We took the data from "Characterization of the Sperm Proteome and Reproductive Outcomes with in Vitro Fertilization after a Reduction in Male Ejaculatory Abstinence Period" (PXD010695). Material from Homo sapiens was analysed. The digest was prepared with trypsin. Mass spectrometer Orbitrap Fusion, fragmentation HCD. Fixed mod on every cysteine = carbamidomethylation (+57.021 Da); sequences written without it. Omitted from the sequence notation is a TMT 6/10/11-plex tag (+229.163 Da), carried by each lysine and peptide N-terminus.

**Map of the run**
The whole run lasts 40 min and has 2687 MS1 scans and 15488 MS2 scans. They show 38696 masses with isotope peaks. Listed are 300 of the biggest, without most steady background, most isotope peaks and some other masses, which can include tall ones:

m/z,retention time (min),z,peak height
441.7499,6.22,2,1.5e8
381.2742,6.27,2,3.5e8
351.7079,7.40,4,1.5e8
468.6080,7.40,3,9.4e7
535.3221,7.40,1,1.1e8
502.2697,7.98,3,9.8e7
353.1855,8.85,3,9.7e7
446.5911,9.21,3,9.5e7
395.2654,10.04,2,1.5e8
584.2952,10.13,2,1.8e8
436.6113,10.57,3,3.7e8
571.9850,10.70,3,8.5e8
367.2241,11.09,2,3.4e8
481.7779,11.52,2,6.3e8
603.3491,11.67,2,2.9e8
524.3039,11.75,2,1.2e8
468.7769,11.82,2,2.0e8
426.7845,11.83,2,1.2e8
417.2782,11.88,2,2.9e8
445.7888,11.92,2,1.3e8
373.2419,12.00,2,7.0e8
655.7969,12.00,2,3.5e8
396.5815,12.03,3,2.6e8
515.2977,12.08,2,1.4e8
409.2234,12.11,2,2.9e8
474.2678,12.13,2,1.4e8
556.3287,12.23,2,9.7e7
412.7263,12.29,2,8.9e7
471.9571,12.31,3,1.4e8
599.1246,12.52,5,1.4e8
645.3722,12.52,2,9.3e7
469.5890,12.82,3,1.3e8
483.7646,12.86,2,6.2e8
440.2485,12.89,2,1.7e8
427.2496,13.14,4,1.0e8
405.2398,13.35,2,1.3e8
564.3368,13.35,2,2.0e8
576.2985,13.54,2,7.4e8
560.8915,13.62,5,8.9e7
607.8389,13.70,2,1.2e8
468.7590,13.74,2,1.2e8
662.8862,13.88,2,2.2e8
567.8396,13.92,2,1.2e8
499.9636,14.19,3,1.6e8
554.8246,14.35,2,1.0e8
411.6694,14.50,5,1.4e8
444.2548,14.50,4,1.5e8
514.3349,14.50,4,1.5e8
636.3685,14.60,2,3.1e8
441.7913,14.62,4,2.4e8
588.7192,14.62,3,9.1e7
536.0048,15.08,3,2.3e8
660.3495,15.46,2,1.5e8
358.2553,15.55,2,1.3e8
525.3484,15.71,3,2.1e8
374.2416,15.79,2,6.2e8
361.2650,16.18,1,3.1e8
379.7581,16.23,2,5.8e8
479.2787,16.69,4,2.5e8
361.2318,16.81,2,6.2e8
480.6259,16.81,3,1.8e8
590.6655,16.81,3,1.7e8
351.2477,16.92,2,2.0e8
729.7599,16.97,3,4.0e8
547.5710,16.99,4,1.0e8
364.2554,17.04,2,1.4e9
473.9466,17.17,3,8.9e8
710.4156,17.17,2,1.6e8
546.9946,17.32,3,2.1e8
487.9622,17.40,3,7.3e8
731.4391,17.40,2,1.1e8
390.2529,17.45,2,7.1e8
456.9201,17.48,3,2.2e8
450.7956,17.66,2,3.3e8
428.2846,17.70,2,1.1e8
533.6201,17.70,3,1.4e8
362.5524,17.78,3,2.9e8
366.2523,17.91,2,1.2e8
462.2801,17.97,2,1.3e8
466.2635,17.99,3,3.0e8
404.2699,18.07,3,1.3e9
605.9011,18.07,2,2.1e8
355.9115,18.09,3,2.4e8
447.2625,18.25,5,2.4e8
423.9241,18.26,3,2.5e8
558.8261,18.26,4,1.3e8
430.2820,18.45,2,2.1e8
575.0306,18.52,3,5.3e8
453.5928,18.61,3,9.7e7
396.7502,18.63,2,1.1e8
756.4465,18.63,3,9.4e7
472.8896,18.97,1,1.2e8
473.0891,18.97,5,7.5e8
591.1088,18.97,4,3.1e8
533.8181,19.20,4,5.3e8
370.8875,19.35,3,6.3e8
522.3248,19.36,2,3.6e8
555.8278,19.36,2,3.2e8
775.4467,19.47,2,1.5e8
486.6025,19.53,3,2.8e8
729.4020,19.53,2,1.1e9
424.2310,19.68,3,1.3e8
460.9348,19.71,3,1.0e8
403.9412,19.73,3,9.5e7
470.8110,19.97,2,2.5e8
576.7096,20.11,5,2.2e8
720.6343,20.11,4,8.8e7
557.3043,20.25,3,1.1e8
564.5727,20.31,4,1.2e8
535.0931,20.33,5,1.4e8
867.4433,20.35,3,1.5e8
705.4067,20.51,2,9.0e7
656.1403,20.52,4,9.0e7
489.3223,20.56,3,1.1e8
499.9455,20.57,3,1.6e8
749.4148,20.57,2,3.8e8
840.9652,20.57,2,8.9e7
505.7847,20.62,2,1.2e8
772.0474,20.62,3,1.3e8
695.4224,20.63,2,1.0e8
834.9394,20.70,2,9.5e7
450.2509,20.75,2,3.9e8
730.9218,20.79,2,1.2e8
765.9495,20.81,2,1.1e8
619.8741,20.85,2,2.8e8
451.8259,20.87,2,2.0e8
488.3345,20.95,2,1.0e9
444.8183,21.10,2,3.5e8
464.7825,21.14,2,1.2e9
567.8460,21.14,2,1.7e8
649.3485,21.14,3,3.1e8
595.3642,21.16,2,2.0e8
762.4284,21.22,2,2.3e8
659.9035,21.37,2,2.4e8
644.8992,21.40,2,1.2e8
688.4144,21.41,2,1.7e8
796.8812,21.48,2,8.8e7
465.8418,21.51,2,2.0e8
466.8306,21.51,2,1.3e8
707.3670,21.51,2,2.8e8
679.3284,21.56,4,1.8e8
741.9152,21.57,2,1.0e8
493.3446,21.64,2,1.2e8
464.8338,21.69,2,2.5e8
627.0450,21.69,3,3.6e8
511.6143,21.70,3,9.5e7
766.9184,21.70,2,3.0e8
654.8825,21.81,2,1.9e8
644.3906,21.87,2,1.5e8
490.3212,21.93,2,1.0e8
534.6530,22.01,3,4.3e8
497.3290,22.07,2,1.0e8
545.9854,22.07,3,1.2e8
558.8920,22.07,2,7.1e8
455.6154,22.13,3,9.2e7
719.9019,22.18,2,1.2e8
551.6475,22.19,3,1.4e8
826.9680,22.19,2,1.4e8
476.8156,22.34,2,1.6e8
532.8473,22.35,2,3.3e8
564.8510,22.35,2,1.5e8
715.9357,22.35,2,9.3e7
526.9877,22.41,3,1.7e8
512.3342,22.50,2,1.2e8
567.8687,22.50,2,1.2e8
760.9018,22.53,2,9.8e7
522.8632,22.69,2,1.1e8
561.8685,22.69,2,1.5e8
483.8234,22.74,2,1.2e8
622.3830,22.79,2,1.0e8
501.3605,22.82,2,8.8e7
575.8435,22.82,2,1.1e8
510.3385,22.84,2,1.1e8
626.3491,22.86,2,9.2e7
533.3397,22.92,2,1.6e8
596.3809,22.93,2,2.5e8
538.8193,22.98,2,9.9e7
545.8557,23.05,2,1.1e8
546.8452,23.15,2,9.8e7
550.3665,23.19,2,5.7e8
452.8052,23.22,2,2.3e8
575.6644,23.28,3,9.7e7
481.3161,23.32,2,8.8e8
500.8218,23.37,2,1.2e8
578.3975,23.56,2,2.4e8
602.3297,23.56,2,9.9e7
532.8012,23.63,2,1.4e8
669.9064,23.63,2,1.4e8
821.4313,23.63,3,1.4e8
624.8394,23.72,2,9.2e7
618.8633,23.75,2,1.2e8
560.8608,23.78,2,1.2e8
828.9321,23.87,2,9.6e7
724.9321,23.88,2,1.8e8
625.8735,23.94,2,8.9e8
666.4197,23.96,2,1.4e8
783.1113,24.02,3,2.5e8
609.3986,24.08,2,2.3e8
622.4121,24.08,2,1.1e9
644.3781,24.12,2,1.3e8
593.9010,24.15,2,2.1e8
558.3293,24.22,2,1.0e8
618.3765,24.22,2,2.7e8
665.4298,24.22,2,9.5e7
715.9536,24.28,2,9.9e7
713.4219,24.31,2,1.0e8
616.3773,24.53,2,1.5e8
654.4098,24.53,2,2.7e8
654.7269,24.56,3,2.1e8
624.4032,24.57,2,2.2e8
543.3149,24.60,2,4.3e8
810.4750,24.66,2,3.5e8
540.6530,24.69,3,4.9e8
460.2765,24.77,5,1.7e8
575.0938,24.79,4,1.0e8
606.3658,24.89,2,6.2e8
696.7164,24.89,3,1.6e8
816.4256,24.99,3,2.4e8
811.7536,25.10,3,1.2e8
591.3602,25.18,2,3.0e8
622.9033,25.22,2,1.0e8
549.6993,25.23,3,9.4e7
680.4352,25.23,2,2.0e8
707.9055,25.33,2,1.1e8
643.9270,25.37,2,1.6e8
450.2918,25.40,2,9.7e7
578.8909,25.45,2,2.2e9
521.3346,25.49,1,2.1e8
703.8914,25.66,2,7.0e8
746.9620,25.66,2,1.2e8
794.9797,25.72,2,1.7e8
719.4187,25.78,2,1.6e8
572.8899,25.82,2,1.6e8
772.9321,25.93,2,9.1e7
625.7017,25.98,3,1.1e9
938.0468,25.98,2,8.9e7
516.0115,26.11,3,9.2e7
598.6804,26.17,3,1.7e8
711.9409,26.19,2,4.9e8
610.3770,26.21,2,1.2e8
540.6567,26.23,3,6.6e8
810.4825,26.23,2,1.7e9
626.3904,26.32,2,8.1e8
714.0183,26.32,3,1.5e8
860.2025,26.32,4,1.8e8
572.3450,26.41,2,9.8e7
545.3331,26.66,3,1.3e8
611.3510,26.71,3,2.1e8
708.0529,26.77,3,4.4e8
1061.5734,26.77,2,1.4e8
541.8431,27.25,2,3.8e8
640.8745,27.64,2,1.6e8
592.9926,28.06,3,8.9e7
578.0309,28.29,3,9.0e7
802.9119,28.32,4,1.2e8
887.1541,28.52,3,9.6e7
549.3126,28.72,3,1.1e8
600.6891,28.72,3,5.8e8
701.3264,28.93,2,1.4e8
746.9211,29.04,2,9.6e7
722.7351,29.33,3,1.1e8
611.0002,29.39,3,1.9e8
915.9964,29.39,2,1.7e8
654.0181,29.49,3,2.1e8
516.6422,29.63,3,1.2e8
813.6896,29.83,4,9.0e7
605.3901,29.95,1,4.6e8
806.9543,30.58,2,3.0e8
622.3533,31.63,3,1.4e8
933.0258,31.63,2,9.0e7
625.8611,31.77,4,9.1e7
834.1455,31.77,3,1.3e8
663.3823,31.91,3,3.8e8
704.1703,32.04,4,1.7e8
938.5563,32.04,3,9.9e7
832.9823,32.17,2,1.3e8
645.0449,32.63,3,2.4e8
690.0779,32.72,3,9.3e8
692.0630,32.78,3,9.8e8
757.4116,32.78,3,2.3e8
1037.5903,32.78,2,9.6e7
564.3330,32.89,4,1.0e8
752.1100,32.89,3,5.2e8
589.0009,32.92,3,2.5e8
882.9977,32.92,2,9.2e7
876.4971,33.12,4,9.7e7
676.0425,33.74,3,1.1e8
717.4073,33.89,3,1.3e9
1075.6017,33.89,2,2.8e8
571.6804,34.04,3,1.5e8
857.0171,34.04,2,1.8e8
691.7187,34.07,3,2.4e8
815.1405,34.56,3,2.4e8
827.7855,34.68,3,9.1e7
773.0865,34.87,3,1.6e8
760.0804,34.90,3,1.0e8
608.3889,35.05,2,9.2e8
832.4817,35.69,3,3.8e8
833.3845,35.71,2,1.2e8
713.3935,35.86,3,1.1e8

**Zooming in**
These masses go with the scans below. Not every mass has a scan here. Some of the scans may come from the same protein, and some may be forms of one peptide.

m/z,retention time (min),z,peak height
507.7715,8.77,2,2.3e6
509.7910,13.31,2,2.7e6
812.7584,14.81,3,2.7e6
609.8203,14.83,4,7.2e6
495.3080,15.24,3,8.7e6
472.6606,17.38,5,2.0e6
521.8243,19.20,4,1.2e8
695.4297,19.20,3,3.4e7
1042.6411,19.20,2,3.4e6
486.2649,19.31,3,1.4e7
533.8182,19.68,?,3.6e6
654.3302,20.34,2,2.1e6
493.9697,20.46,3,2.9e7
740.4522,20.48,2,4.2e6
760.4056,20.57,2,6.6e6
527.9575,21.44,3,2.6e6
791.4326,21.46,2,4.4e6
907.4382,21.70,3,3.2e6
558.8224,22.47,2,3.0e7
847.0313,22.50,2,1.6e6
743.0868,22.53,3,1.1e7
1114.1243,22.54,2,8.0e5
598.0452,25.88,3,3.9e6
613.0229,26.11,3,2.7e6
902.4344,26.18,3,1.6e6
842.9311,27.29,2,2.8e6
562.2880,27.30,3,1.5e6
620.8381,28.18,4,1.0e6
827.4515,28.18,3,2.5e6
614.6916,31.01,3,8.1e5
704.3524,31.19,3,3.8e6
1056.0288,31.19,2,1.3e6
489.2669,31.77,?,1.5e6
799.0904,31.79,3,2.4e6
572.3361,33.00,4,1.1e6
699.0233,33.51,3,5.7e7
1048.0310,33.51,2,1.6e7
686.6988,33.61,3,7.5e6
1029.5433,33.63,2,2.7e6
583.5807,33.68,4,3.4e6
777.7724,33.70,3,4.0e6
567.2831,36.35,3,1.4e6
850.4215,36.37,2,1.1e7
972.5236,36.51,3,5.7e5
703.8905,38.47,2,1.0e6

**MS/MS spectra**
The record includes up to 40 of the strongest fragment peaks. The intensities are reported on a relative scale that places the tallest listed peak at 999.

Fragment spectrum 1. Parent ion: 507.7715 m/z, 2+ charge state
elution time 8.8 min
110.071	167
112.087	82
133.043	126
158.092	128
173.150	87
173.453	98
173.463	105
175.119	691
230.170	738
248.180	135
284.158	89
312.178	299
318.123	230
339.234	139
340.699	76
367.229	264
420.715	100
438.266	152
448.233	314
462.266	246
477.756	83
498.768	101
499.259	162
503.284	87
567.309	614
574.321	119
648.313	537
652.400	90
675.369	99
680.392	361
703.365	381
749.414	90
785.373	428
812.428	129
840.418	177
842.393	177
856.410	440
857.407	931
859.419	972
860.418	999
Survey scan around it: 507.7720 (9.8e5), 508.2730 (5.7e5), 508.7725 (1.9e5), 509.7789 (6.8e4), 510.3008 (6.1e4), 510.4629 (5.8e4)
Proposed peptides:
- MAAAEHR - 98%
Matched peaks: tag ion 230.170 | y1 175.119 | b5 703.365 | y2 312.178 | b6 840.418 | immonium H 110.071 | p-NH3++ 499.259 | a6 812.428 | y1-NH3 158.092 | b4 574.321 | p-H2O++ 498.768 | b6++ 420.715 | a5 675.369 | b3 503.284 | immonium R-NH3 112.087

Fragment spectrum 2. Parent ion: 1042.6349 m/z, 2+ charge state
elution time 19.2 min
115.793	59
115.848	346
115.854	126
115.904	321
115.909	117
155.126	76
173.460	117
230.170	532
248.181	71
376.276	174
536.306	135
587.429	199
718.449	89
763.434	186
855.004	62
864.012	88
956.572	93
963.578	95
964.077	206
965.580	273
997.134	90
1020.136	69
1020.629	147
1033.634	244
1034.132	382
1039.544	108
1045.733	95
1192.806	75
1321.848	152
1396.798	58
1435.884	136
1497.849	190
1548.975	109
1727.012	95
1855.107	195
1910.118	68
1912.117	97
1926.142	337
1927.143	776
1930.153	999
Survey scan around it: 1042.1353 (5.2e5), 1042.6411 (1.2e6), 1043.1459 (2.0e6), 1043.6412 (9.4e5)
Proposed peptides:
- KTKFENLCK - 90%
Matched peaks: tag ion 230.170 | p-NH3++ 1034.132 | p-H2O++ 1033.634 | b1 587.429 | y8 1497.849 | y4 763.434 | y1 376.276 | b5 1321.848 | b6 1435.884 | y2 536.306 | b7 1548.975 | y6 1039.544 | b3 1045.733 | b6++ 718.449 | b4 1192.806 | b8++ 855.004 | y7 1396.798

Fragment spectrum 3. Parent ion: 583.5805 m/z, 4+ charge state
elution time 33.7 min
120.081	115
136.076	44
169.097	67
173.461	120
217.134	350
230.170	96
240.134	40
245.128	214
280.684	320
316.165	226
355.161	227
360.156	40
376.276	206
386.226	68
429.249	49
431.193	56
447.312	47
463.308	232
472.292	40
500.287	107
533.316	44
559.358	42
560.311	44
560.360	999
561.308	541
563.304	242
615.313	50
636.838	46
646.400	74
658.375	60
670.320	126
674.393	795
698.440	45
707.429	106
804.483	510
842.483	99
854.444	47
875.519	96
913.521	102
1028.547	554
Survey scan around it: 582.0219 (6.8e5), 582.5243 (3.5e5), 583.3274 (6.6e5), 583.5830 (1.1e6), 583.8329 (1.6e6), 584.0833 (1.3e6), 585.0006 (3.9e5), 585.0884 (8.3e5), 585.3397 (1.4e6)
Proposed peptides:
- TTELPAADPFALAPFPSK - 99%
Matched peaks: y3 560.360 | b4 674.393 | b8 1028.547 | b3 561.308 | y5 804.483 | int. PF-CO 217.134 | y3++ 280.684 | y2 463.308 | int. PAAD 355.161 | int. PFA 316.165 | int. PF 245.128 | y1 376.276 | immonium F 120.081 | int. PFALA 500.287 | y4 707.429 | b7 913.521 | b6 842.483 | y6 875.519 | tag ion 230.170 | a4 646.400 | int. PA 169.097 | int. ADPF 431.193 | int. PFAL 429.249 | a3 533.316 | int. PAA 240.134 | int. DPF 360.156

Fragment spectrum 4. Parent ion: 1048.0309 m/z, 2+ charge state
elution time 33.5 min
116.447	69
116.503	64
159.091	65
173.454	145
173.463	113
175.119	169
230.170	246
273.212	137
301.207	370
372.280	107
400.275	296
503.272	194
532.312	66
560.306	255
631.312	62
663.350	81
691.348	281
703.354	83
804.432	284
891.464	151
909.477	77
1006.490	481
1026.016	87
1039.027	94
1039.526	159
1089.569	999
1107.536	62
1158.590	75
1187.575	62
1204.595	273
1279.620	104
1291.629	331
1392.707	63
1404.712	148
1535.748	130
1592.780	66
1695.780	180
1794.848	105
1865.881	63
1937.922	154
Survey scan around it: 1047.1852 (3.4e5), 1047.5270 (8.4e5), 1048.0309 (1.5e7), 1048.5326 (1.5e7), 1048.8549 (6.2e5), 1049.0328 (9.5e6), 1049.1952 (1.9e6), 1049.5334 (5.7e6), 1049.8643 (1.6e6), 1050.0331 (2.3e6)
Proposed peptides:
- AVCMLSN[+0.9840]TTAIAEAWAR - 99%
Matched peaks: y10 1089.569 | b7 1006.490 | b1 301.207 | y12 1291.629 | b2 400.275 | b5 804.432 | b4 691.348 | y11 1204.595 | b3 560.306 | tag ion 230.170 | y4 503.272 | y15 1695.780 | y1 175.119 | p-NH3++ 1039.526 | b6 891.464 | y13 1404.712 | a1 273.212 | y14 1535.748 | a2 372.280 | y16 1794.848 | b10 1279.620 | p-H2O++ 1039.027 | y6 703.354 | a4 663.350 | b13 1592.780 | a3 532.312 | immonium W 159.091 | b11 1392.707 | y11-NH3 1187.575 | b8 1107.536

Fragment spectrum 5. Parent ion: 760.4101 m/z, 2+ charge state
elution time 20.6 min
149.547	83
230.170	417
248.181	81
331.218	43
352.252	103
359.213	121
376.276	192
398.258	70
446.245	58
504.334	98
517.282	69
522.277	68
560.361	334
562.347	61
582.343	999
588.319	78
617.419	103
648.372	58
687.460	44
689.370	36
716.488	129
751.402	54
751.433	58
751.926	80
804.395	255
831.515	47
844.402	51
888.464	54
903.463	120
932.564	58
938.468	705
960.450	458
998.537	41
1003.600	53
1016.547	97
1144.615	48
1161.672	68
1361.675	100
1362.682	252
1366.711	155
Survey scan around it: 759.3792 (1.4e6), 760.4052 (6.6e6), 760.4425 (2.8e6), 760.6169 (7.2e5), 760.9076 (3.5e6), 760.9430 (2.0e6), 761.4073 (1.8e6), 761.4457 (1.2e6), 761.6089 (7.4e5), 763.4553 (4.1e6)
Proposed peptides: unidentified

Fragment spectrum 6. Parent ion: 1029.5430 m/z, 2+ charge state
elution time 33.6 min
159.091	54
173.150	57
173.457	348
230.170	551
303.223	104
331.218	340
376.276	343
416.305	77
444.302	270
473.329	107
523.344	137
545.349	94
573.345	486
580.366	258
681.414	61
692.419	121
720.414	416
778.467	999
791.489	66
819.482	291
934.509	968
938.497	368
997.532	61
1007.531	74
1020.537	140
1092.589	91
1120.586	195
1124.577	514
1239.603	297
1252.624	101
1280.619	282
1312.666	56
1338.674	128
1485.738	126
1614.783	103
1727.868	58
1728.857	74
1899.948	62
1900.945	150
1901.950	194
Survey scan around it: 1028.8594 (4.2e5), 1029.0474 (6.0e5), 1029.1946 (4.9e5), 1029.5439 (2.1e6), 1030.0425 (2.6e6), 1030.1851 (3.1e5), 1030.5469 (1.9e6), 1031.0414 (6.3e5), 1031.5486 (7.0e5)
Proposed peptides:
- TIQ[+0.9840]FVDWCPTGFK - 99%
Matched peaks: y5 778.467 | b6 934.509 | tag ion 230.170 | y7 1124.577 | b3 573.345 | b4 720.414 | y6 938.497 | y1 376.276 | b1 331.218 | y8 1239.603 | b5 819.482 | b8 1280.619 | b2 444.302 | y3 580.366 | b7 1120.586 | p-H2O++ 1020.537 | y2 523.344 | y9 1338.674 | y10 1485.738 | a4 692.419 | a1 303.223 | y11 1614.783 | a8 1252.624 | a3 545.349 | a7 1092.589 | a2 416.305 | y12 M+1 1728.857 | a5 791.489 | y4 681.414 | y12 1727.868 | immonium W 159.091

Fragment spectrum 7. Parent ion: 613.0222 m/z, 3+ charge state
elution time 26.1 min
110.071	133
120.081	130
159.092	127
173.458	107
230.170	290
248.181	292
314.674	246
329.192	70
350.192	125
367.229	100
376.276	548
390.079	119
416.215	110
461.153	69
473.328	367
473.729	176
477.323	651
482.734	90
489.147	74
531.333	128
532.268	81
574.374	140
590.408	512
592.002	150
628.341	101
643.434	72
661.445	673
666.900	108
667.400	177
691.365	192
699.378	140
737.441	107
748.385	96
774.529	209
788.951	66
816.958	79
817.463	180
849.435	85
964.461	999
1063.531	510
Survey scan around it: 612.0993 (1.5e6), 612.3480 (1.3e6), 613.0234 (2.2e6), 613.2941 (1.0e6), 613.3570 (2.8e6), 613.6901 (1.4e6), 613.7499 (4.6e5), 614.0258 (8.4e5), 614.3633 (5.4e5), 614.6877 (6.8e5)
Proposed peptides:
- VTTCGTDVIALTK - 99%
Matched peaks: b7 964.461 | y4 661.445 | y2 477.323 | y1 376.276 | y3 590.408 | b8 1063.531 | tag ion 230.170 | y5 774.529 | b4 691.365 | b3 531.333 | b5 748.385 | b6 849.435 | y4-H2O 643.434

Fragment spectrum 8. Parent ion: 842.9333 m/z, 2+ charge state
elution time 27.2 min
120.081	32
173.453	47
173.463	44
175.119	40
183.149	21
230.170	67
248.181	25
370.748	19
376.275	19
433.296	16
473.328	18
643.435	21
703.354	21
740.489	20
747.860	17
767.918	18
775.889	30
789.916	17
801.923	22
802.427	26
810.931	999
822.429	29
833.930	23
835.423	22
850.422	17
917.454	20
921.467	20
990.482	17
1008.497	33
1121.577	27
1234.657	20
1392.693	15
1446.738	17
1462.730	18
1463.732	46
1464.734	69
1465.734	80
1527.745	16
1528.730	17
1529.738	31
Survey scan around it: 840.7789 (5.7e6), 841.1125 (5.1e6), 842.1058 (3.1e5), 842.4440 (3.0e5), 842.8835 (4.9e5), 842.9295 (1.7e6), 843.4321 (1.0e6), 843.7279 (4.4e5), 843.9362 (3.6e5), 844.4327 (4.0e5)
Proposed peptides:
- GGGTGSGFASLLM[+15.9949]ER - 85%
Matched peaks: p-CH4SO++ 810.931 | tag ion 230.170 | y1 175.119 | b10 1008.497 | immonium F 120.081 | a8 822.429 | b11 1121.577 | p-H2O++ 833.930 | y7 835.423 | b7 703.354 | b12 1234.657 | b9 921.467 | b10-H2O 990.482 | b14-CH4SO 1446.738 | b8 850.422

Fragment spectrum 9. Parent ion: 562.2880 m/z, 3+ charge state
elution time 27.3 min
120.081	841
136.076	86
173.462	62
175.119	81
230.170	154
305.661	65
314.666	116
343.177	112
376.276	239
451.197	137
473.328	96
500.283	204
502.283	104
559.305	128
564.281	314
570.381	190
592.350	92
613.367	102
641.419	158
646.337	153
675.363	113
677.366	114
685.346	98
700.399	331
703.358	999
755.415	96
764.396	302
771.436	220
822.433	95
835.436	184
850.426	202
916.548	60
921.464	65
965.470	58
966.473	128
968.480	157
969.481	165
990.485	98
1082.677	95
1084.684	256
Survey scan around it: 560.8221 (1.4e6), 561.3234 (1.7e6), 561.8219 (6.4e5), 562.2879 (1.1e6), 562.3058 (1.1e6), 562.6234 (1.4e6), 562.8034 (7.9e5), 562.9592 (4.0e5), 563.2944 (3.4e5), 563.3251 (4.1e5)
Same neutral mass as scan 8, at another charge and at about the same time. The peaks in common include that scan's b7, b8, b9, y1 and y7.
Proposed peptides:
- GGGTGSGFASLLM[+15.9949]ER - 99%
Matched peaks: b7 703.358 | immonium F 120.081 | y6-CH4SO 700.399 | y4 564.281 | y6 764.396 | y7-CH4SO 771.436 | y4-CH4SO 500.283 | b8 850.426 | y7 835.436 | tag ion 230.170 | b6 646.337 | y3 451.197 | b5 559.305 | y5 677.366 | a7 675.363 | b4 502.283 | y5-CH4SO 613.367 | b10-H2O 990.485 | b7-H2O 685.346 | a8 822.433 | y1 175.119 | b9 921.464 | y8-NH3 965.470

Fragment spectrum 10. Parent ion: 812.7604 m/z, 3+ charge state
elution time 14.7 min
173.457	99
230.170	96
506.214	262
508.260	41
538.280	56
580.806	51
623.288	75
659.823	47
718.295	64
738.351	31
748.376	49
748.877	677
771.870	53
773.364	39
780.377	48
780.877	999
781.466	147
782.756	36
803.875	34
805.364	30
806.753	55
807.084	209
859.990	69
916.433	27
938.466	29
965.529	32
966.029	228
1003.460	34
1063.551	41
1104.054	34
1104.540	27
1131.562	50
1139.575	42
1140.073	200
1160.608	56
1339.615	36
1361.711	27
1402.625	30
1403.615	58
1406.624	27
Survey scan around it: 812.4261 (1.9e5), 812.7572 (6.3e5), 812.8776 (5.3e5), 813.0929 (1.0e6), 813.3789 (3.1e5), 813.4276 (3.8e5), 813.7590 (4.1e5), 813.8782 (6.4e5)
Proposed peptides:
- KECLENEKPDGNCR - 90%
Matched peaks: y4 506.214 | b10++ 966.029 | p-NH3+++ 807.084 | tag ion 230.170 | b8++ 859.990 | y6 718.295 | y7++ 538.280 | p-H2O+++ 806.753 | y9++ 659.823 | b7 1361.711

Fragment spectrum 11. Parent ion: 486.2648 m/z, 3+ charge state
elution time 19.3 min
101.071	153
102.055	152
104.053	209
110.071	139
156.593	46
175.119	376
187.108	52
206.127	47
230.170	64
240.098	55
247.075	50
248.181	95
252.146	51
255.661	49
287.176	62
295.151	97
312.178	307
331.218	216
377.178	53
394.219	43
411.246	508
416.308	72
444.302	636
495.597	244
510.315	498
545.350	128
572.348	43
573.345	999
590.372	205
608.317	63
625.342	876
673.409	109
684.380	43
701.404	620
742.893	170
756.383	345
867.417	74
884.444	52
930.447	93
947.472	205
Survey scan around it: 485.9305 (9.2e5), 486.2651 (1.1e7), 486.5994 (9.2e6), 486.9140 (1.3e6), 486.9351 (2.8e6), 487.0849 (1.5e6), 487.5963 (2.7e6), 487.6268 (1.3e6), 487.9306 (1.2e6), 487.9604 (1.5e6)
Proposed peptides:
- TLEQMDVVHR - 99%
Matched peaks: b3 573.345 | y5 625.342 | b2 444.302 | b4 701.404 | y3 411.246 | y4 510.315 | y1 175.119 | y6 756.383 | y2 312.178 | b1 331.218 | immonium M 104.053 | b6 947.472 | immonium Q 101.071 | immonium E 102.055 | immonium H 110.071 | a3 545.350 | a4 673.409 | y2-NH3 295.151 | b6-NH3 930.447 | y7-NH3 867.417 | a2 416.308 | tag ion 230.170 | y5-NH3 608.317 | y7 884.444 | int. MD 247.075 | y4++ 255.661 | y3++ 206.127 | y2++ 156.593 | b4-NH3 684.380 | y3-NH3 394.219

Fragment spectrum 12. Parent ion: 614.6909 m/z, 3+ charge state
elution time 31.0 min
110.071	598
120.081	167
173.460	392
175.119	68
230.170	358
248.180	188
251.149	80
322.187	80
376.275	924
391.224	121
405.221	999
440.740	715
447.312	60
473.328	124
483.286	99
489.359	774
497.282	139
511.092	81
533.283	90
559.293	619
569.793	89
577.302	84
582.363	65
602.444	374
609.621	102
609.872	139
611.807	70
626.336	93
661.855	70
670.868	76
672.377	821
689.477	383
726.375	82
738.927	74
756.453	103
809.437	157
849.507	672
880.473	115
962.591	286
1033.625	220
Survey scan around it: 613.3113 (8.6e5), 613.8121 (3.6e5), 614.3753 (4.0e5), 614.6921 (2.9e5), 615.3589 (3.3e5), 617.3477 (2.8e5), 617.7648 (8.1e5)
Proposed peptides:
- VDDIHAICSLLK - 99%
Matched peaks: b5++ 405.221 | y1 376.275 | b4 672.377 | y2 489.359 | b6++ 440.740 | y5 849.507 | b3 559.293 | immonium H 110.071 | y4 689.477 | y3 602.444 | tag ion 230.170 | y6 962.591 | y7 1033.625 | b5 809.437 | b7++ 497.282 | b6 880.473 | b8++ 577.302 | int. IH 251.149 | int. IHA 322.187 | b9-H2O++ 611.807

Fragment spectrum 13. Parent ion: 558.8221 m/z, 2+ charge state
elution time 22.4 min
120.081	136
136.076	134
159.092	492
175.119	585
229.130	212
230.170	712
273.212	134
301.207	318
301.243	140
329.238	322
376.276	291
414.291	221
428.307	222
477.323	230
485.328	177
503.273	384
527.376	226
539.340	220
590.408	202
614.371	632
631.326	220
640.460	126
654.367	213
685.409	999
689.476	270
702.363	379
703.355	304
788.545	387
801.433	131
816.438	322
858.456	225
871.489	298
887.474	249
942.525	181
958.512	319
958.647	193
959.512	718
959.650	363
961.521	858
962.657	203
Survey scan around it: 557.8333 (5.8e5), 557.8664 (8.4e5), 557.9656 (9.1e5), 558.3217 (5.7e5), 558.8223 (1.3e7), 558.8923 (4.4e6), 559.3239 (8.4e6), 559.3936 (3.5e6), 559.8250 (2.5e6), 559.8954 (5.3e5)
Against scan 4, this peptide measures about 978.42 Da lighter. The peaks in common include that scan's b1, y1, y4 and y6. Moved by the same mass: scan 4's b11 to 414.291 (b2 here), b13 to 614.371 (b4 here), y16 to 816.438 (y7 here).
Proposed peptides:
- AIAEAWAR - 99%
Matched peaks: b5 685.409 | tag ion 230.170 | b4 614.371 | y1 175.119 | immonium W 159.092 | y4 503.273 | y7 816.438 | b1 301.207 | y6 703.355 | b6 871.489 | b2 414.291 | y2-NH3 229.130 | b7 942.525 | b3 485.328 | a1 273.212

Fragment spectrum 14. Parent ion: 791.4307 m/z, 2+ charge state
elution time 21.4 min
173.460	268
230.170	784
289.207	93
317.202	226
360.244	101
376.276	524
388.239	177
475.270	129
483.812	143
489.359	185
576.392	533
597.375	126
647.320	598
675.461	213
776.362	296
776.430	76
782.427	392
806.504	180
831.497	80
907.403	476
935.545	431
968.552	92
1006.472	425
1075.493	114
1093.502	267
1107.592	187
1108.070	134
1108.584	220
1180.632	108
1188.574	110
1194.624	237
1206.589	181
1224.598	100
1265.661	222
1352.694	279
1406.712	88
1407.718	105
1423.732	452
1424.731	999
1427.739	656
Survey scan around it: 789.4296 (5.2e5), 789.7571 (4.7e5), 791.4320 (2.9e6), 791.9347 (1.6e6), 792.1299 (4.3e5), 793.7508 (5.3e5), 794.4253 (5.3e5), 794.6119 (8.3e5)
Proposed peptides:
- SASGDEMVSLK - 99%
Matched peaks: tag ion 230.170 | b5 647.320 | y3 576.392 | y1 376.276 | b7 907.403 | y6 935.545 | b8 1006.472 | p-H2O++ 782.427 | b6 776.362 | b9 1093.502 | y9 1194.624 | b1 317.202 | y10 1265.661 | y4 675.461 | y8 1107.592 | y2 489.359 | b10 1206.589 | y5 806.504 | b2 388.239 | b3 475.270 | b9-H2O 1075.493 | b10-H2O 1188.574 | a2 360.244 | a1 289.207

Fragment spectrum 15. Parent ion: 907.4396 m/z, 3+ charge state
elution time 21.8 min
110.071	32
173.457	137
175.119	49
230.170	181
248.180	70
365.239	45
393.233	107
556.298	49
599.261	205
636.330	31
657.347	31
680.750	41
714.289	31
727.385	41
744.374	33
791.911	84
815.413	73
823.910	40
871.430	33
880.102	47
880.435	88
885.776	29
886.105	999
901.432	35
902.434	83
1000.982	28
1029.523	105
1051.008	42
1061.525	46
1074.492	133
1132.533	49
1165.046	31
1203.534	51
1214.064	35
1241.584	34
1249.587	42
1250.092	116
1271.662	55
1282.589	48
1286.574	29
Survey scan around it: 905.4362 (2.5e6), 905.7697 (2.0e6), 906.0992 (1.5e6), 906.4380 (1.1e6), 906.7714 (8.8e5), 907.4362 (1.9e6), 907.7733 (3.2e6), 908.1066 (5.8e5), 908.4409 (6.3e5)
Proposed peptides:
- YYTSASGDEM[+15.9949]VSLKDYCTR - 99%
Matched peaks: p-CH4SO+++ 886.105 | y4 599.261 | tag ion 230.170 | b8 1074.492 | b1 393.233 | y11-CH4SO++ 791.911 | b5 815.413 | y8 1271.662 | b9 1203.534 | b2 556.298 | y1 175.119 | b15++ 1061.525 | a1 365.239 | y11++ 823.910 | b17-H2O++ 1214.064 | p-H2O+++ 901.432 | b4 744.374 | b3 657.347 | y8++ 636.330 | y5 714.289 | b10-CH4SO 1286.574

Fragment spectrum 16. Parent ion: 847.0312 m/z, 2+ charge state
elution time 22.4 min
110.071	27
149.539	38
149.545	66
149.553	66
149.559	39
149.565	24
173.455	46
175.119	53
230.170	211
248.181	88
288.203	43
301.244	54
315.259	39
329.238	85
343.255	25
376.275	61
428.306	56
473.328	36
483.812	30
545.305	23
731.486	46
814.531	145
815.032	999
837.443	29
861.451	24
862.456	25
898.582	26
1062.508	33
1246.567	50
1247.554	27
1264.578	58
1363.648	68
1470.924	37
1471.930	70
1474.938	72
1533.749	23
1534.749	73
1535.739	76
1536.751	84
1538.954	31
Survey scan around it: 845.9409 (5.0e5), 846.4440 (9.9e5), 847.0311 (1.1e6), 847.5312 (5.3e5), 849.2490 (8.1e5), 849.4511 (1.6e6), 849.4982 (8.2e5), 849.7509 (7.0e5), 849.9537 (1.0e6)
Proposed peptides:
- IM[+15.9949]KDILEK - 90%
Matched peaks: p-CH4SO++ 815.032 | tag ion 230.170 | y1 376.275 | y4 731.486 | a1 315.259 | b4-CH4SO 898.582 | b1 343.255

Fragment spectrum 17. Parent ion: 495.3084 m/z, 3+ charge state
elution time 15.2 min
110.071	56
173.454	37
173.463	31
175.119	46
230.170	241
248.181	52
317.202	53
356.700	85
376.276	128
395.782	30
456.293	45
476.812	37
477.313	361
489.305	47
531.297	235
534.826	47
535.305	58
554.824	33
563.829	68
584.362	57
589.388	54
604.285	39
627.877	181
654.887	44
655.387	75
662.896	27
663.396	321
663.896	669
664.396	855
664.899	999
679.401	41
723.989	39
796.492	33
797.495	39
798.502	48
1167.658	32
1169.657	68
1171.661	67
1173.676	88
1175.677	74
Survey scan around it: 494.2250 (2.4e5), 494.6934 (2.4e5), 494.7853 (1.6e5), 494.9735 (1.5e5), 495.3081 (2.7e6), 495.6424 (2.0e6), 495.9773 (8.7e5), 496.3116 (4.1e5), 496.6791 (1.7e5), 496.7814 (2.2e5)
Proposed peptides:
- SVDYGKK - 99%
Matched peaks: y4++ 477.313 | tag ion 230.170 | b3 531.297 | y1 376.276 | y6++ 584.362 | b1 317.202 | p-H2O+++ 489.305 | y5++ 534.826 | b6++ 554.824 | y3++ 395.782

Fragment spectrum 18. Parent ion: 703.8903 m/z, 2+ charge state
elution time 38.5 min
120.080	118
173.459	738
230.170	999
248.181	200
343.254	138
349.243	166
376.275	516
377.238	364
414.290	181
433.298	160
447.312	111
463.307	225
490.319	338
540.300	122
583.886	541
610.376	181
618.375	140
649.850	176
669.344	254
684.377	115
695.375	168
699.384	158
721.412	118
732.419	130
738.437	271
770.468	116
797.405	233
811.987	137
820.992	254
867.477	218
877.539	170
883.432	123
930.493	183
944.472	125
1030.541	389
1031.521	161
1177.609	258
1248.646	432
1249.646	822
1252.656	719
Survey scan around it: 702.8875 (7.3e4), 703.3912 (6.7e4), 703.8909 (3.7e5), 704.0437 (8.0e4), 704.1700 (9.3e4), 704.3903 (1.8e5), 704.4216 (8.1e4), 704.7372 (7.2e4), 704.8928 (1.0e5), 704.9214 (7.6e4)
Proposed peptides:
- FYEQFSK - 99%
Matched peaks: tag ion 230.170 | y1 376.275 | y6 1030.541 | b1 377.238 | y4 738.437 | b3 669.344 | b4 797.405 | y2 463.307 | y5 867.477 | y3 610.376 | p-NH3++ 695.375 | a1 349.243 | b5 944.472 | b2 540.300 | y4-NH3 721.412 | immonium F 120.080

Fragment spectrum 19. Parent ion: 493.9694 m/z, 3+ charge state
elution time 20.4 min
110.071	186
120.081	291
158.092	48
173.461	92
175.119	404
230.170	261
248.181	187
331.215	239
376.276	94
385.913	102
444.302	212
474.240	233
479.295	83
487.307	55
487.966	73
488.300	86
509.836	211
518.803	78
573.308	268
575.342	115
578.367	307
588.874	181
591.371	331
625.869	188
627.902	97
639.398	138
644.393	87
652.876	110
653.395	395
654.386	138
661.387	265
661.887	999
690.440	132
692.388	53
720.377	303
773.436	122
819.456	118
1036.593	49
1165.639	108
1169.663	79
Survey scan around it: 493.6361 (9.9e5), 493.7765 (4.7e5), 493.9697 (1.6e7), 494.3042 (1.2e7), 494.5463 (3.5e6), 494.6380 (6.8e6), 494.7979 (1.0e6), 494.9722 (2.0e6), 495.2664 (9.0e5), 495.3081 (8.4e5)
Proposed peptides:
- TLFVEKER - 99%
Matched peaks: y1 175.119 | b7++ 653.395 | b3 591.371 | immonium F 120.081 | tag ion 230.170 | b1 331.215 | b2 444.302 | b6++ 588.874 | b4 690.440 | y4-NH3 773.436 | y7++ 575.342 | y3-NH3 644.393 | p-H2O+++ M+1 488.300 | y6++ 518.803 | p-H2O+++ 487.966 | y6 1036.593 | y1-NH3 158.092

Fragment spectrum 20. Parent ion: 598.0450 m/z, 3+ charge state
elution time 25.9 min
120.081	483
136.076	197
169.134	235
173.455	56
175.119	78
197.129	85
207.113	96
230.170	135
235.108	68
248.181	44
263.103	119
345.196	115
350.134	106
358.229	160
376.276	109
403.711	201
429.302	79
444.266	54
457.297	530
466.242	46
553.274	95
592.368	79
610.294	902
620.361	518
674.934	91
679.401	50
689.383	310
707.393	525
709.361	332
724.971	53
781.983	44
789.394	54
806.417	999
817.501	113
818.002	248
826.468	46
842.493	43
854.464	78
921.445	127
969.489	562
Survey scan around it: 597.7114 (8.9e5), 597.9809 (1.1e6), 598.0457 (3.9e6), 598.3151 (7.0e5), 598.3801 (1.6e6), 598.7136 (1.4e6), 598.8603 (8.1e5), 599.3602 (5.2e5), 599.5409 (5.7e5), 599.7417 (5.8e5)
Proposed peptides:
- DVPYKELLK - 90%
Matched peaks: immonium Y 136.076 | tag ion 230.170 | b1 345.196 | y1 376.276 | y7++ 674.934 | p-NH3+++ 592.368 | b2 444.266

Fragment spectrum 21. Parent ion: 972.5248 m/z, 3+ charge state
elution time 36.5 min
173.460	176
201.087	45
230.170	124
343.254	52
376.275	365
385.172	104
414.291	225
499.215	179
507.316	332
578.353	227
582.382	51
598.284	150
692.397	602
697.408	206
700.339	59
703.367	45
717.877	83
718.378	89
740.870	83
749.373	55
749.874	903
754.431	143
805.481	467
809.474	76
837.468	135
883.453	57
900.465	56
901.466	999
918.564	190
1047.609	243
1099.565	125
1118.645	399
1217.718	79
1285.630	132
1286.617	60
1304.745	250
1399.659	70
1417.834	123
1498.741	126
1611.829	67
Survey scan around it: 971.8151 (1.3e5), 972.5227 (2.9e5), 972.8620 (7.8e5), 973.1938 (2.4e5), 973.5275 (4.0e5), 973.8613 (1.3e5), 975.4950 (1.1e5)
Proposed peptides:
- LAPAN[+0.9840]GM[+15.9949]PTGENVISVAELINAMK - 99%
Matched peaks: b7 901.466 | y4 692.397 | y5 805.481 | y8 1118.645 | y1 376.275 | y2 507.316 | y10 1304.745 | y7 1047.609 | y3 578.353 | b2 414.291 | b5 697.408 | y6 918.564 | int. PTGEN 499.215 | int. PTGENV 598.284 | b6 754.431 | b7-CH4SO 837.468 | b11 1285.630 | b13 1498.741 | b9 1099.565 | tag ion 230.170 | y11 1417.834 | int. PTGE 385.172 | y9 1217.718 | b14 1611.829 | b7-H2O 883.453 | b1 343.254 | b4 582.382 | int. AE 201.087

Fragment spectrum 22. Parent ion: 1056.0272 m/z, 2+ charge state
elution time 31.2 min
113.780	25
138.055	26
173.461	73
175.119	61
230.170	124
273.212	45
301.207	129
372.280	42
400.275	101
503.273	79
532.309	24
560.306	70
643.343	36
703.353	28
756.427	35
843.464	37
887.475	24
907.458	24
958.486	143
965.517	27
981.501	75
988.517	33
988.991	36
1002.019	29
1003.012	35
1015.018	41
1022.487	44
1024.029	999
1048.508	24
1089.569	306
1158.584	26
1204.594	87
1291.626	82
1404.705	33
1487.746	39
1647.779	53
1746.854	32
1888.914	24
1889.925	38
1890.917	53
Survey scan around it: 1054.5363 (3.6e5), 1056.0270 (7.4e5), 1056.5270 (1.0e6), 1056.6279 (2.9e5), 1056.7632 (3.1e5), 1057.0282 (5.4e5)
Compared with scan 4, the neutral mass is about 15.99 Da heavier. Shared peaks include that scan's b3, y1, y4, y6, y10, y11, y12 and y13. Shifted by that mass: that scan's b6 to 907.458, b7 to 1022.487.
Proposed peptides:
- AVCM[+15.9949]LSN[+0.9840]TTAIAEAWAR - 99%
Matched peaks: p-CH4SO++ 1024.029 | y10 1089.569 | b7-CH4SO 958.486 | b1 301.207 | tag ion 230.170 | b2 400.275 | y11 1204.594 | y12 1291.626 | y4 503.273 | b3 560.306 | y1 175.119 | y15-CH4SO 1647.779 | a1 273.212 | b7 1022.487 | a2 372.280 | y14-CH4SO 1487.746 | b6-CH4SO 843.464 | b4-CH4SO 643.343 | b5-CH4SO 756.427 | y9 988.517 | y13 1404.705 | y16-CH4SO 1746.854 | y6 703.353 | y8 887.475 | a3 532.309 | b6 907.458

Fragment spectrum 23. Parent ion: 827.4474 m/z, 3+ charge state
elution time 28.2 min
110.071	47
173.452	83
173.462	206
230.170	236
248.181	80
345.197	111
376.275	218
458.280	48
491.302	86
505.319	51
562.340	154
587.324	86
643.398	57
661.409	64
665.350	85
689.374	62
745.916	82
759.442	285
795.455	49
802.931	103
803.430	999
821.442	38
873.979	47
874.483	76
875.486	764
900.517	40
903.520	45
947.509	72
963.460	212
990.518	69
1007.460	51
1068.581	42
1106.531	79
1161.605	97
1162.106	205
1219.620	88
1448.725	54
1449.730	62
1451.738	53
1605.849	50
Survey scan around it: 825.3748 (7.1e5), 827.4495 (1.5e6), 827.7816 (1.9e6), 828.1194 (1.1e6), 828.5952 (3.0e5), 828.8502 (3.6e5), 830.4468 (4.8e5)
Proposed peptides:
- DLEFGGDGKLDPLCEK - 99%
Matched peaks: b11++ 803.430 | y5 875.486 | y9++ 759.442 | tag ion 230.170 | y1 376.275 | b7 963.460 | b1 345.197 | b3 587.324 | y3 665.350 | b10++ 745.916 | y12++ M+1 874.483 | y13++ 947.509 | y6 990.518 | b9++ 689.374 | int. DGKL 643.398 | y2 505.319 | b11 1605.849 | b2 458.280 | y12++ 873.979 | y15++ 1068.581 | p-H2O+++ 821.442

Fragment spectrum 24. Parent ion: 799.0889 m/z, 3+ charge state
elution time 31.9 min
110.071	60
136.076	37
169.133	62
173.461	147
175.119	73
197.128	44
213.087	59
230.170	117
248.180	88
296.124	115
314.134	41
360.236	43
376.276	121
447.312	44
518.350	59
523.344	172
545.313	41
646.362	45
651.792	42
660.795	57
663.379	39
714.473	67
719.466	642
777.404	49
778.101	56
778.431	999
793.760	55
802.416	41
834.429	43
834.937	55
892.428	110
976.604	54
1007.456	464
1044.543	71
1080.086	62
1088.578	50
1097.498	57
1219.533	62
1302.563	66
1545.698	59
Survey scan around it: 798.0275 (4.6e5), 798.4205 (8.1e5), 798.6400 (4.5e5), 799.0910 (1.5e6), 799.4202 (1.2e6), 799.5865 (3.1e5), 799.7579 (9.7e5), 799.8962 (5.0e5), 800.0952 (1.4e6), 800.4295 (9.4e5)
Proposed peptides:
- SLDTMDDPDTVGSIPVFK - 99%
Matched peaks: y4 719.466 | b7 1007.456 | y2 523.344 | y1 376.276 | tag ion 230.170 | int. PDT-H2O 296.124 | b6 892.428 | b10-H2O 1302.563 | int. PV-CO 169.133 | b9 1219.533 | b13-H2O 1545.698 | int. DP 213.087 | y7 976.604 | b5 777.404 | b4 646.362 | int. PV 197.128 | y4++ 360.236 | int. PDT 314.134 | b3 545.313

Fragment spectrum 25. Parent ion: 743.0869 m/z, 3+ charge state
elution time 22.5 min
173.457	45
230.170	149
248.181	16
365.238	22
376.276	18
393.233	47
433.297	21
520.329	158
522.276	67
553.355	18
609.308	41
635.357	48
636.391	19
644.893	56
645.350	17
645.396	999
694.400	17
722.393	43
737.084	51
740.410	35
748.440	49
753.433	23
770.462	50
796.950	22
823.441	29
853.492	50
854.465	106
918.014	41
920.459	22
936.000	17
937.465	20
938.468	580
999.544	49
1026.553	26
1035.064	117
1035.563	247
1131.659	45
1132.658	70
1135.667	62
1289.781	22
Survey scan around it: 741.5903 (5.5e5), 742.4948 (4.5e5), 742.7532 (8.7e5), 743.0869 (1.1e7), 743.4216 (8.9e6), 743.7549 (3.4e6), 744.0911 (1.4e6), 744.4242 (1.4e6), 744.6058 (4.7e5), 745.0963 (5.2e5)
Proposed peptides:
- YESLTDPSKLDSGK - 99%
Matched peaks: y8++ 645.396 | b6 938.468 | y3 520.329 | tag ion 230.170 | b11++ 854.465 | b2 522.276 | p-H2O+++ 737.084 | y12++ 853.492 | int. PSKLD 770.462 | y5 748.440 | y4 635.357 | b1 393.233 | b4 722.393 | b3 609.308 | y13++ 918.014 | b9++ 740.410 | b5 823.441 | y10++ 753.433 | b6-H2O 920.459 | a1 365.238 | y8 1289.781 | b10++ 796.950 | y2 433.297 | y8-H2O++ 636.391 | y6++ 553.355 | y1 376.276 | y9-NH3++ 694.400

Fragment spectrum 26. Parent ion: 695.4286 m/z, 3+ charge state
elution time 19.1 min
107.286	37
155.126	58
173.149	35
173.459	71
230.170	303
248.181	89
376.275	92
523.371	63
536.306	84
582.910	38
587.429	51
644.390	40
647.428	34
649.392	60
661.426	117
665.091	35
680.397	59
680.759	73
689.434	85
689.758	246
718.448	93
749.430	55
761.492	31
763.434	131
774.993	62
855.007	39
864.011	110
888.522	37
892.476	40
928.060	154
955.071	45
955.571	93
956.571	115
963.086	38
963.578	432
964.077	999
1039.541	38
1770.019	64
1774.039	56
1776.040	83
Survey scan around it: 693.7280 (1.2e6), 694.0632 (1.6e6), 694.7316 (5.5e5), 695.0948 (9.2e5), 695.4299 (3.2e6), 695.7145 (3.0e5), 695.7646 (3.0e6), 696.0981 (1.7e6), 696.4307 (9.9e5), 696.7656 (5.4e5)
The same neutral mass as scan 2, at another charge and at about the same time. Recurring here: scan 2's b1, b6++, b8++, y1, y2, y4 and y6.
Proposed peptides:
- KTKFENLCK - 99%
Matched peaks: tag ion 230.170 | p-NH3+++ 689.758 | y4 763.434 | b5++ 661.426 | b6++ 718.448 | y1 376.275 | y2 536.306 | b3++ 523.371 | b7++ 774.993 | y3 649.392 | y8++ 749.430 | b1 587.429 | y5 892.476 | b8++ 855.007 | y6 1039.541

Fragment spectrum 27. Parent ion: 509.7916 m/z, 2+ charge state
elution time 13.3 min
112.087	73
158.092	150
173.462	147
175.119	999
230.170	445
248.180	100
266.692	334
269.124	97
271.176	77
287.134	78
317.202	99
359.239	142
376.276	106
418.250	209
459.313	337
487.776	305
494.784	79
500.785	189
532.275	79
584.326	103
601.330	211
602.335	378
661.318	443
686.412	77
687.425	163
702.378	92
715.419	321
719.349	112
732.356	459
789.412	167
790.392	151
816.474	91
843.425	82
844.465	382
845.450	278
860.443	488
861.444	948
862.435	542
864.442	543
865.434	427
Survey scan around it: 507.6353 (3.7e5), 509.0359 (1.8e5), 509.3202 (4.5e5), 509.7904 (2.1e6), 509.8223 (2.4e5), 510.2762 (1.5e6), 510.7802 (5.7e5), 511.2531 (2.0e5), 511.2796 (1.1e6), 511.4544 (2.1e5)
Proposed peptides:
- STPSLER - 98%
Matched peaks: y1 175.119 | tag ion 230.170 | b6 844.465 | b4 602.335 | b5 715.419 | y5 601.330 | b2 418.250 | p-H2O++ 500.785 | a5 687.425 | y1-NH3 158.092 | b4-H2O 584.326 | b1 317.202 | y6 702.378 | y2-NH3 287.134 | immonium R-NH3 112.087

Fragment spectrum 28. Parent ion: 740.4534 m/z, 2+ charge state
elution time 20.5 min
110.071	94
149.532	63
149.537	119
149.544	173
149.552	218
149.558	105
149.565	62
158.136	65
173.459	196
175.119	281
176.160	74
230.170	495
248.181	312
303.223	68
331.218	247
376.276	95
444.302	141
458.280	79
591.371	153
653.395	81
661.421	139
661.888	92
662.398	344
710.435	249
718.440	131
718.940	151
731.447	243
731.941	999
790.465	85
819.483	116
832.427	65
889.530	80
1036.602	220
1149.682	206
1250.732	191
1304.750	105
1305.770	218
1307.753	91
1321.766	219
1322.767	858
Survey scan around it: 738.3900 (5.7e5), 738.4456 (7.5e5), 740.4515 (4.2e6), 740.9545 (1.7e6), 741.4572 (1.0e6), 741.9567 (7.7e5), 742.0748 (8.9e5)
Same neutral mass as scan 19, in a different charge state and at about the same time. The peaks in common include that scan's b1, b2, b3, b7++, y1 and y6.
Proposed peptides:
- TLFVEKER - 99%
Matched peaks: p-NH3++ 731.941 | tag ion 230.170 | y1 175.119 | b1 331.218 | p-H2O++ 731.447 | y6 1036.602 | y7 1149.682 | b3 591.371 | b2 444.302 | y3 661.421 | b5 819.483 | y4 790.465 | b7++ 653.395 | y5 889.530 | a1 303.223

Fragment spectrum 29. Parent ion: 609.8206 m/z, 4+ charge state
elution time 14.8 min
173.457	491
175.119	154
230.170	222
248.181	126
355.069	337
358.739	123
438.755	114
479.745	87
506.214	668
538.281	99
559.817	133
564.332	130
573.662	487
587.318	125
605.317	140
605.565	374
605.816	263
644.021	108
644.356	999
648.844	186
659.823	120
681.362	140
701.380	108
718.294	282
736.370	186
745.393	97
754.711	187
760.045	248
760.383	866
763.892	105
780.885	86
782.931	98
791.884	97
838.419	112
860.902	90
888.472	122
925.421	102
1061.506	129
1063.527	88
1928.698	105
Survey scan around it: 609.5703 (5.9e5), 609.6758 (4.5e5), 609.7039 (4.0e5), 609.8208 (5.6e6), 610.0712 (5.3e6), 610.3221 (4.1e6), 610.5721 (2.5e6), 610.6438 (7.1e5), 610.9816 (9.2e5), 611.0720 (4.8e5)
Same neutral mass as scan 10, at another charge and at about the same time. Shared peaks include scan 10's y4, y6, y7++ and y9++.
Proposed peptides:
- KECLENEKPDGNCR - 99%
Matched peaks: b10+++ 644.356 | y4 506.214 | b8+++ 573.662 | p-NH3++++ 605.565 | y6 718.294 | p-NH3++++ M+1 605.816 | tag ion 230.170 | y1 175.119 | b7++ 681.362 | p-H2O++++ 605.317 | b5++ 559.817 | b2++ 358.739 | y9++ 659.823 | b3++ 438.755 | b12+++ 701.380 | y13++ 925.421 | y7++ 538.281 | y12++ 860.902 | y11++ 780.885

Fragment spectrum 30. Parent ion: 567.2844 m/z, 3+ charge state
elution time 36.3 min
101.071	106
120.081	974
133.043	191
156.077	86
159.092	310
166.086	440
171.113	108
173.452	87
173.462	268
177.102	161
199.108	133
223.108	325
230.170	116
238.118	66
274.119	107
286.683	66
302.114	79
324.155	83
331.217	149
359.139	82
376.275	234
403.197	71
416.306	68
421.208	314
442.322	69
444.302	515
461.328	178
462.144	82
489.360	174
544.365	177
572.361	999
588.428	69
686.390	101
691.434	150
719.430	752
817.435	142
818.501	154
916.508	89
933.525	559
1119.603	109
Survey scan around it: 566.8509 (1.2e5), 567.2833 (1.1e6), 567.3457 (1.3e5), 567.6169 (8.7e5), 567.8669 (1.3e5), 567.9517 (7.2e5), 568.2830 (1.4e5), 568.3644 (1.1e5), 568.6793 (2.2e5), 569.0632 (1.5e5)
Proposed peptides:
- TIQFVDWCPTGF - 99%
Matched peaks: b3 572.361 | immonium F 120.081 | b4 719.430 | b6 933.525 | b2 444.302 | y1 166.086 | y2 223.108 | y4 421.208 | immonium W 159.092 | immonium C(cam) 133.043 | a3 544.365 | b5 818.501 | a4 691.434 | b1 331.217 | int. PT 199.108 | tag ion 230.170 | b7 1119.603 | int. PT-CO 171.113 | int. DW-CO 274.119 | immonium Q 101.071 | y3 324.155 | int. DWC 462.144 | int. CPT 359.139 | int. DW 302.114 | y4-H2O 403.197 | a2 416.306

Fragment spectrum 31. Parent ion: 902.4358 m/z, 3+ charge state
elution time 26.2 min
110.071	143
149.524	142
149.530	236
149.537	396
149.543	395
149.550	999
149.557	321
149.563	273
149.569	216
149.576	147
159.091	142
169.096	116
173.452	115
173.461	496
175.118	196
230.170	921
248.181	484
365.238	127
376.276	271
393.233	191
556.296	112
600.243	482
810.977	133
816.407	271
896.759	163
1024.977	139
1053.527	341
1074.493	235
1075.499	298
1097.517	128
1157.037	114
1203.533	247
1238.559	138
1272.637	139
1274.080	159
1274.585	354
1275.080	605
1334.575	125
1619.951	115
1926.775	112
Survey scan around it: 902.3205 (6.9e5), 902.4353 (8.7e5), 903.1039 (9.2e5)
Proposed peptides: not identified

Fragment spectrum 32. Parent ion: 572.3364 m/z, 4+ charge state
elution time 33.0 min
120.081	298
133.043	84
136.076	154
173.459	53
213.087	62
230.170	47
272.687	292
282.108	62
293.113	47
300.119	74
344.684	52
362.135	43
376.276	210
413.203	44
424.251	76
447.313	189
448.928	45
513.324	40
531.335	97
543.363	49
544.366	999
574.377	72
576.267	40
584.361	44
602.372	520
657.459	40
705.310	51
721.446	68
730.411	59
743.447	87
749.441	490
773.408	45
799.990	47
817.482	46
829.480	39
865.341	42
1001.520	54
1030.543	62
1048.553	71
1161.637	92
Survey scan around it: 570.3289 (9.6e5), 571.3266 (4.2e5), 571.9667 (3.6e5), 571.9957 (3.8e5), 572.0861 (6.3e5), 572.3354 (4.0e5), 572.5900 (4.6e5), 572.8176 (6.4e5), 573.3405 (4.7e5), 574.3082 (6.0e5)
Proposed peptides:
- GHYTIGKEIVDLVLDR - 90%
Matched peaks: immonium Y 136.076 | y11++ 743.447 | b2 424.251 | y6 730.411 | b4++ 344.684 | y12++ 799.990 | tag ion 230.170 | b8+++ 448.928 | y7 829.480

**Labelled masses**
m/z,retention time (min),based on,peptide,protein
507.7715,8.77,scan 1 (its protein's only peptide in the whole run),MAAAEHR,NPIPB15 (or a close relative) (rests on one peptide)
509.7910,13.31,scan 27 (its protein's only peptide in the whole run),STPSLER,IQSEC1 (rests on one peptide)
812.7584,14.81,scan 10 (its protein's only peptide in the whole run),KECLENEKPDGNCR,DEFB105A (rests on one peptide)
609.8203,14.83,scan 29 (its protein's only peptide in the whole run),KECLENEKPDGNCR,DEFB105A (rests on one peptide)
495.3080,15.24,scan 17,SVDYGKK,TUBA3C (or a close relative)
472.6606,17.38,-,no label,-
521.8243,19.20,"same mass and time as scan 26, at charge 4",KTKFENLCK,HSP90AA1 (or a close relative)
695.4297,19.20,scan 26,KTKFENLCK,HSP90AA1 (or a close relative)
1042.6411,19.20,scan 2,KTKFENLCK,HSP90AA1 (or a close relative)
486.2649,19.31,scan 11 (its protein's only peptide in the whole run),TLEQMDVVHR,DPEP1 (rests on one peptide)
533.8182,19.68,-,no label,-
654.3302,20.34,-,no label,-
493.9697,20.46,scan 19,TLFVEKER,HSP90AA1
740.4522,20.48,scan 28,TLFVEKER,HSP90AA1
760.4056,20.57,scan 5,no label,-
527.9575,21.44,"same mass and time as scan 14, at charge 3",SASGDEMVSLK,HSP90AA1
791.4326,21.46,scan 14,SASGDEMVSLK,HSP90AA1
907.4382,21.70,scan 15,YYTSASGDEM[+15.9949]VSLKDYCTR,HSP90AA1
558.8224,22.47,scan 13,AIAEAWAR,TUBA3C (or a close relative)
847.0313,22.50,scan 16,IM[+15.9949]KDILEK,HSP90AA1
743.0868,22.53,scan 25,YESLTDPSKLDSGK,HSP90AA1 (or a close relative)
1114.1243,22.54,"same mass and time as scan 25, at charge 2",YESLTDPSKLDSGK,HSP90AA1 (or a close relative)
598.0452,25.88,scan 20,DVPYKELLK,TBC1D1
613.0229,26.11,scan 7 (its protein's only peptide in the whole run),VTTCGTDVIALTK,BORCS7 (rests on one peptide)
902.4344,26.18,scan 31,no label,-
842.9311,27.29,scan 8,GGGTGSGFASLLM[+15.9949]ER,TUBA3C (or a close relative)
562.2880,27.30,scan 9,GGGTGSGFASLLM[+15.9949]ER,TUBA3C (or a close relative)
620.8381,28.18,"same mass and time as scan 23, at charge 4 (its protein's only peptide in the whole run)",DLEFGGDGKLDPLCEK,C10orf53 (rests on one peptide)
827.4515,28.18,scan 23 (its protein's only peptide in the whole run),DLEFGGDGKLDPLCEK,C10orf53 (rests on one peptide)
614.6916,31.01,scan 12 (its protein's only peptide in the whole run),VDDIHAICSLLK,RACGAP1 (rests on one peptide)
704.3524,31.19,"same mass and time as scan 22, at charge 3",AVCM[+15.9949]LSN[+0.9840]TTAIAEAWAR,TUBA3C (or a close relative)
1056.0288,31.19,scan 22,AVCM[+15.9949]LSN[+0.9840]TTAIAEAWAR,TUBA3C (or a close relative)
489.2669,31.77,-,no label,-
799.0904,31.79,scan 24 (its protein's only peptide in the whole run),SLDTMDDPDTVGSIPVFK,PFKM (rests on one peptide)
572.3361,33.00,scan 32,GHYTIGKEIVDLVLDR,TUBA3C (or a close relative)
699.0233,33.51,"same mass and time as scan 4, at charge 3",AVCMLSN[+0.9840]TTAIAEAWAR,TUBA3C (or a close relative)
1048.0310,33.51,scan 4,AVCMLSN[+0.9840]TTAIAEAWAR,TUBA3C (or a close relative)
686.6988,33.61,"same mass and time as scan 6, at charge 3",TIQ[+0.9840]FVDWCPTGFK,TUBA3C (or a close relative)
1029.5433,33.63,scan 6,TIQ[+0.9840]FVDWCPTGFK,TUBA3C (or a close relative)
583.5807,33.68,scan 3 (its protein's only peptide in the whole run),TTELPAADPFALAPFPSK,Uncharacterized protein FLJ45252 (Q6ZSR9) (rests on one peptide)
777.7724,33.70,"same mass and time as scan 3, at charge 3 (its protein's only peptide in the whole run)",TTELPAADPFALAPFPSK,Uncharacterized protein FLJ45252 (Q6ZSR9) (rests on one peptide)
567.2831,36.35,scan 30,TIQFVDWCPTGF,TUBA3C (or a close relative)
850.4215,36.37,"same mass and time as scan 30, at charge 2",TIQFVDWCPTGF,TUBA3C (or a close relative)
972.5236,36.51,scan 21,LAPAN[+0.9840]GM[+15.9949]PTGENVISVAELINAMK,LETM1
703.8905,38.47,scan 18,FYEQFSK,HSP90AA1

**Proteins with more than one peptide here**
- Scans 2, 14, 15, 16, 18, 19, 25, 26 and 28: 7 peptides of Heat shock protein HSP 90-alpha (HSP90AA1, P07900). These scans cover residues 61-74, 219-226, 437-443, 465-483 and 565-581 of its 732 residues. 2 of the peptides could also come from a close relative.
- Scans 4, 6, 8, 9, 13, 17, 22, 30 and 32: 7 peptides of Tubulin alpha-3C chain (TUBA3C, P0DPH7). These scans cover residues 106-121, 142-156, 158-164, 340-352 and 374-390 of its 450 residues. Each could also come from a close relative.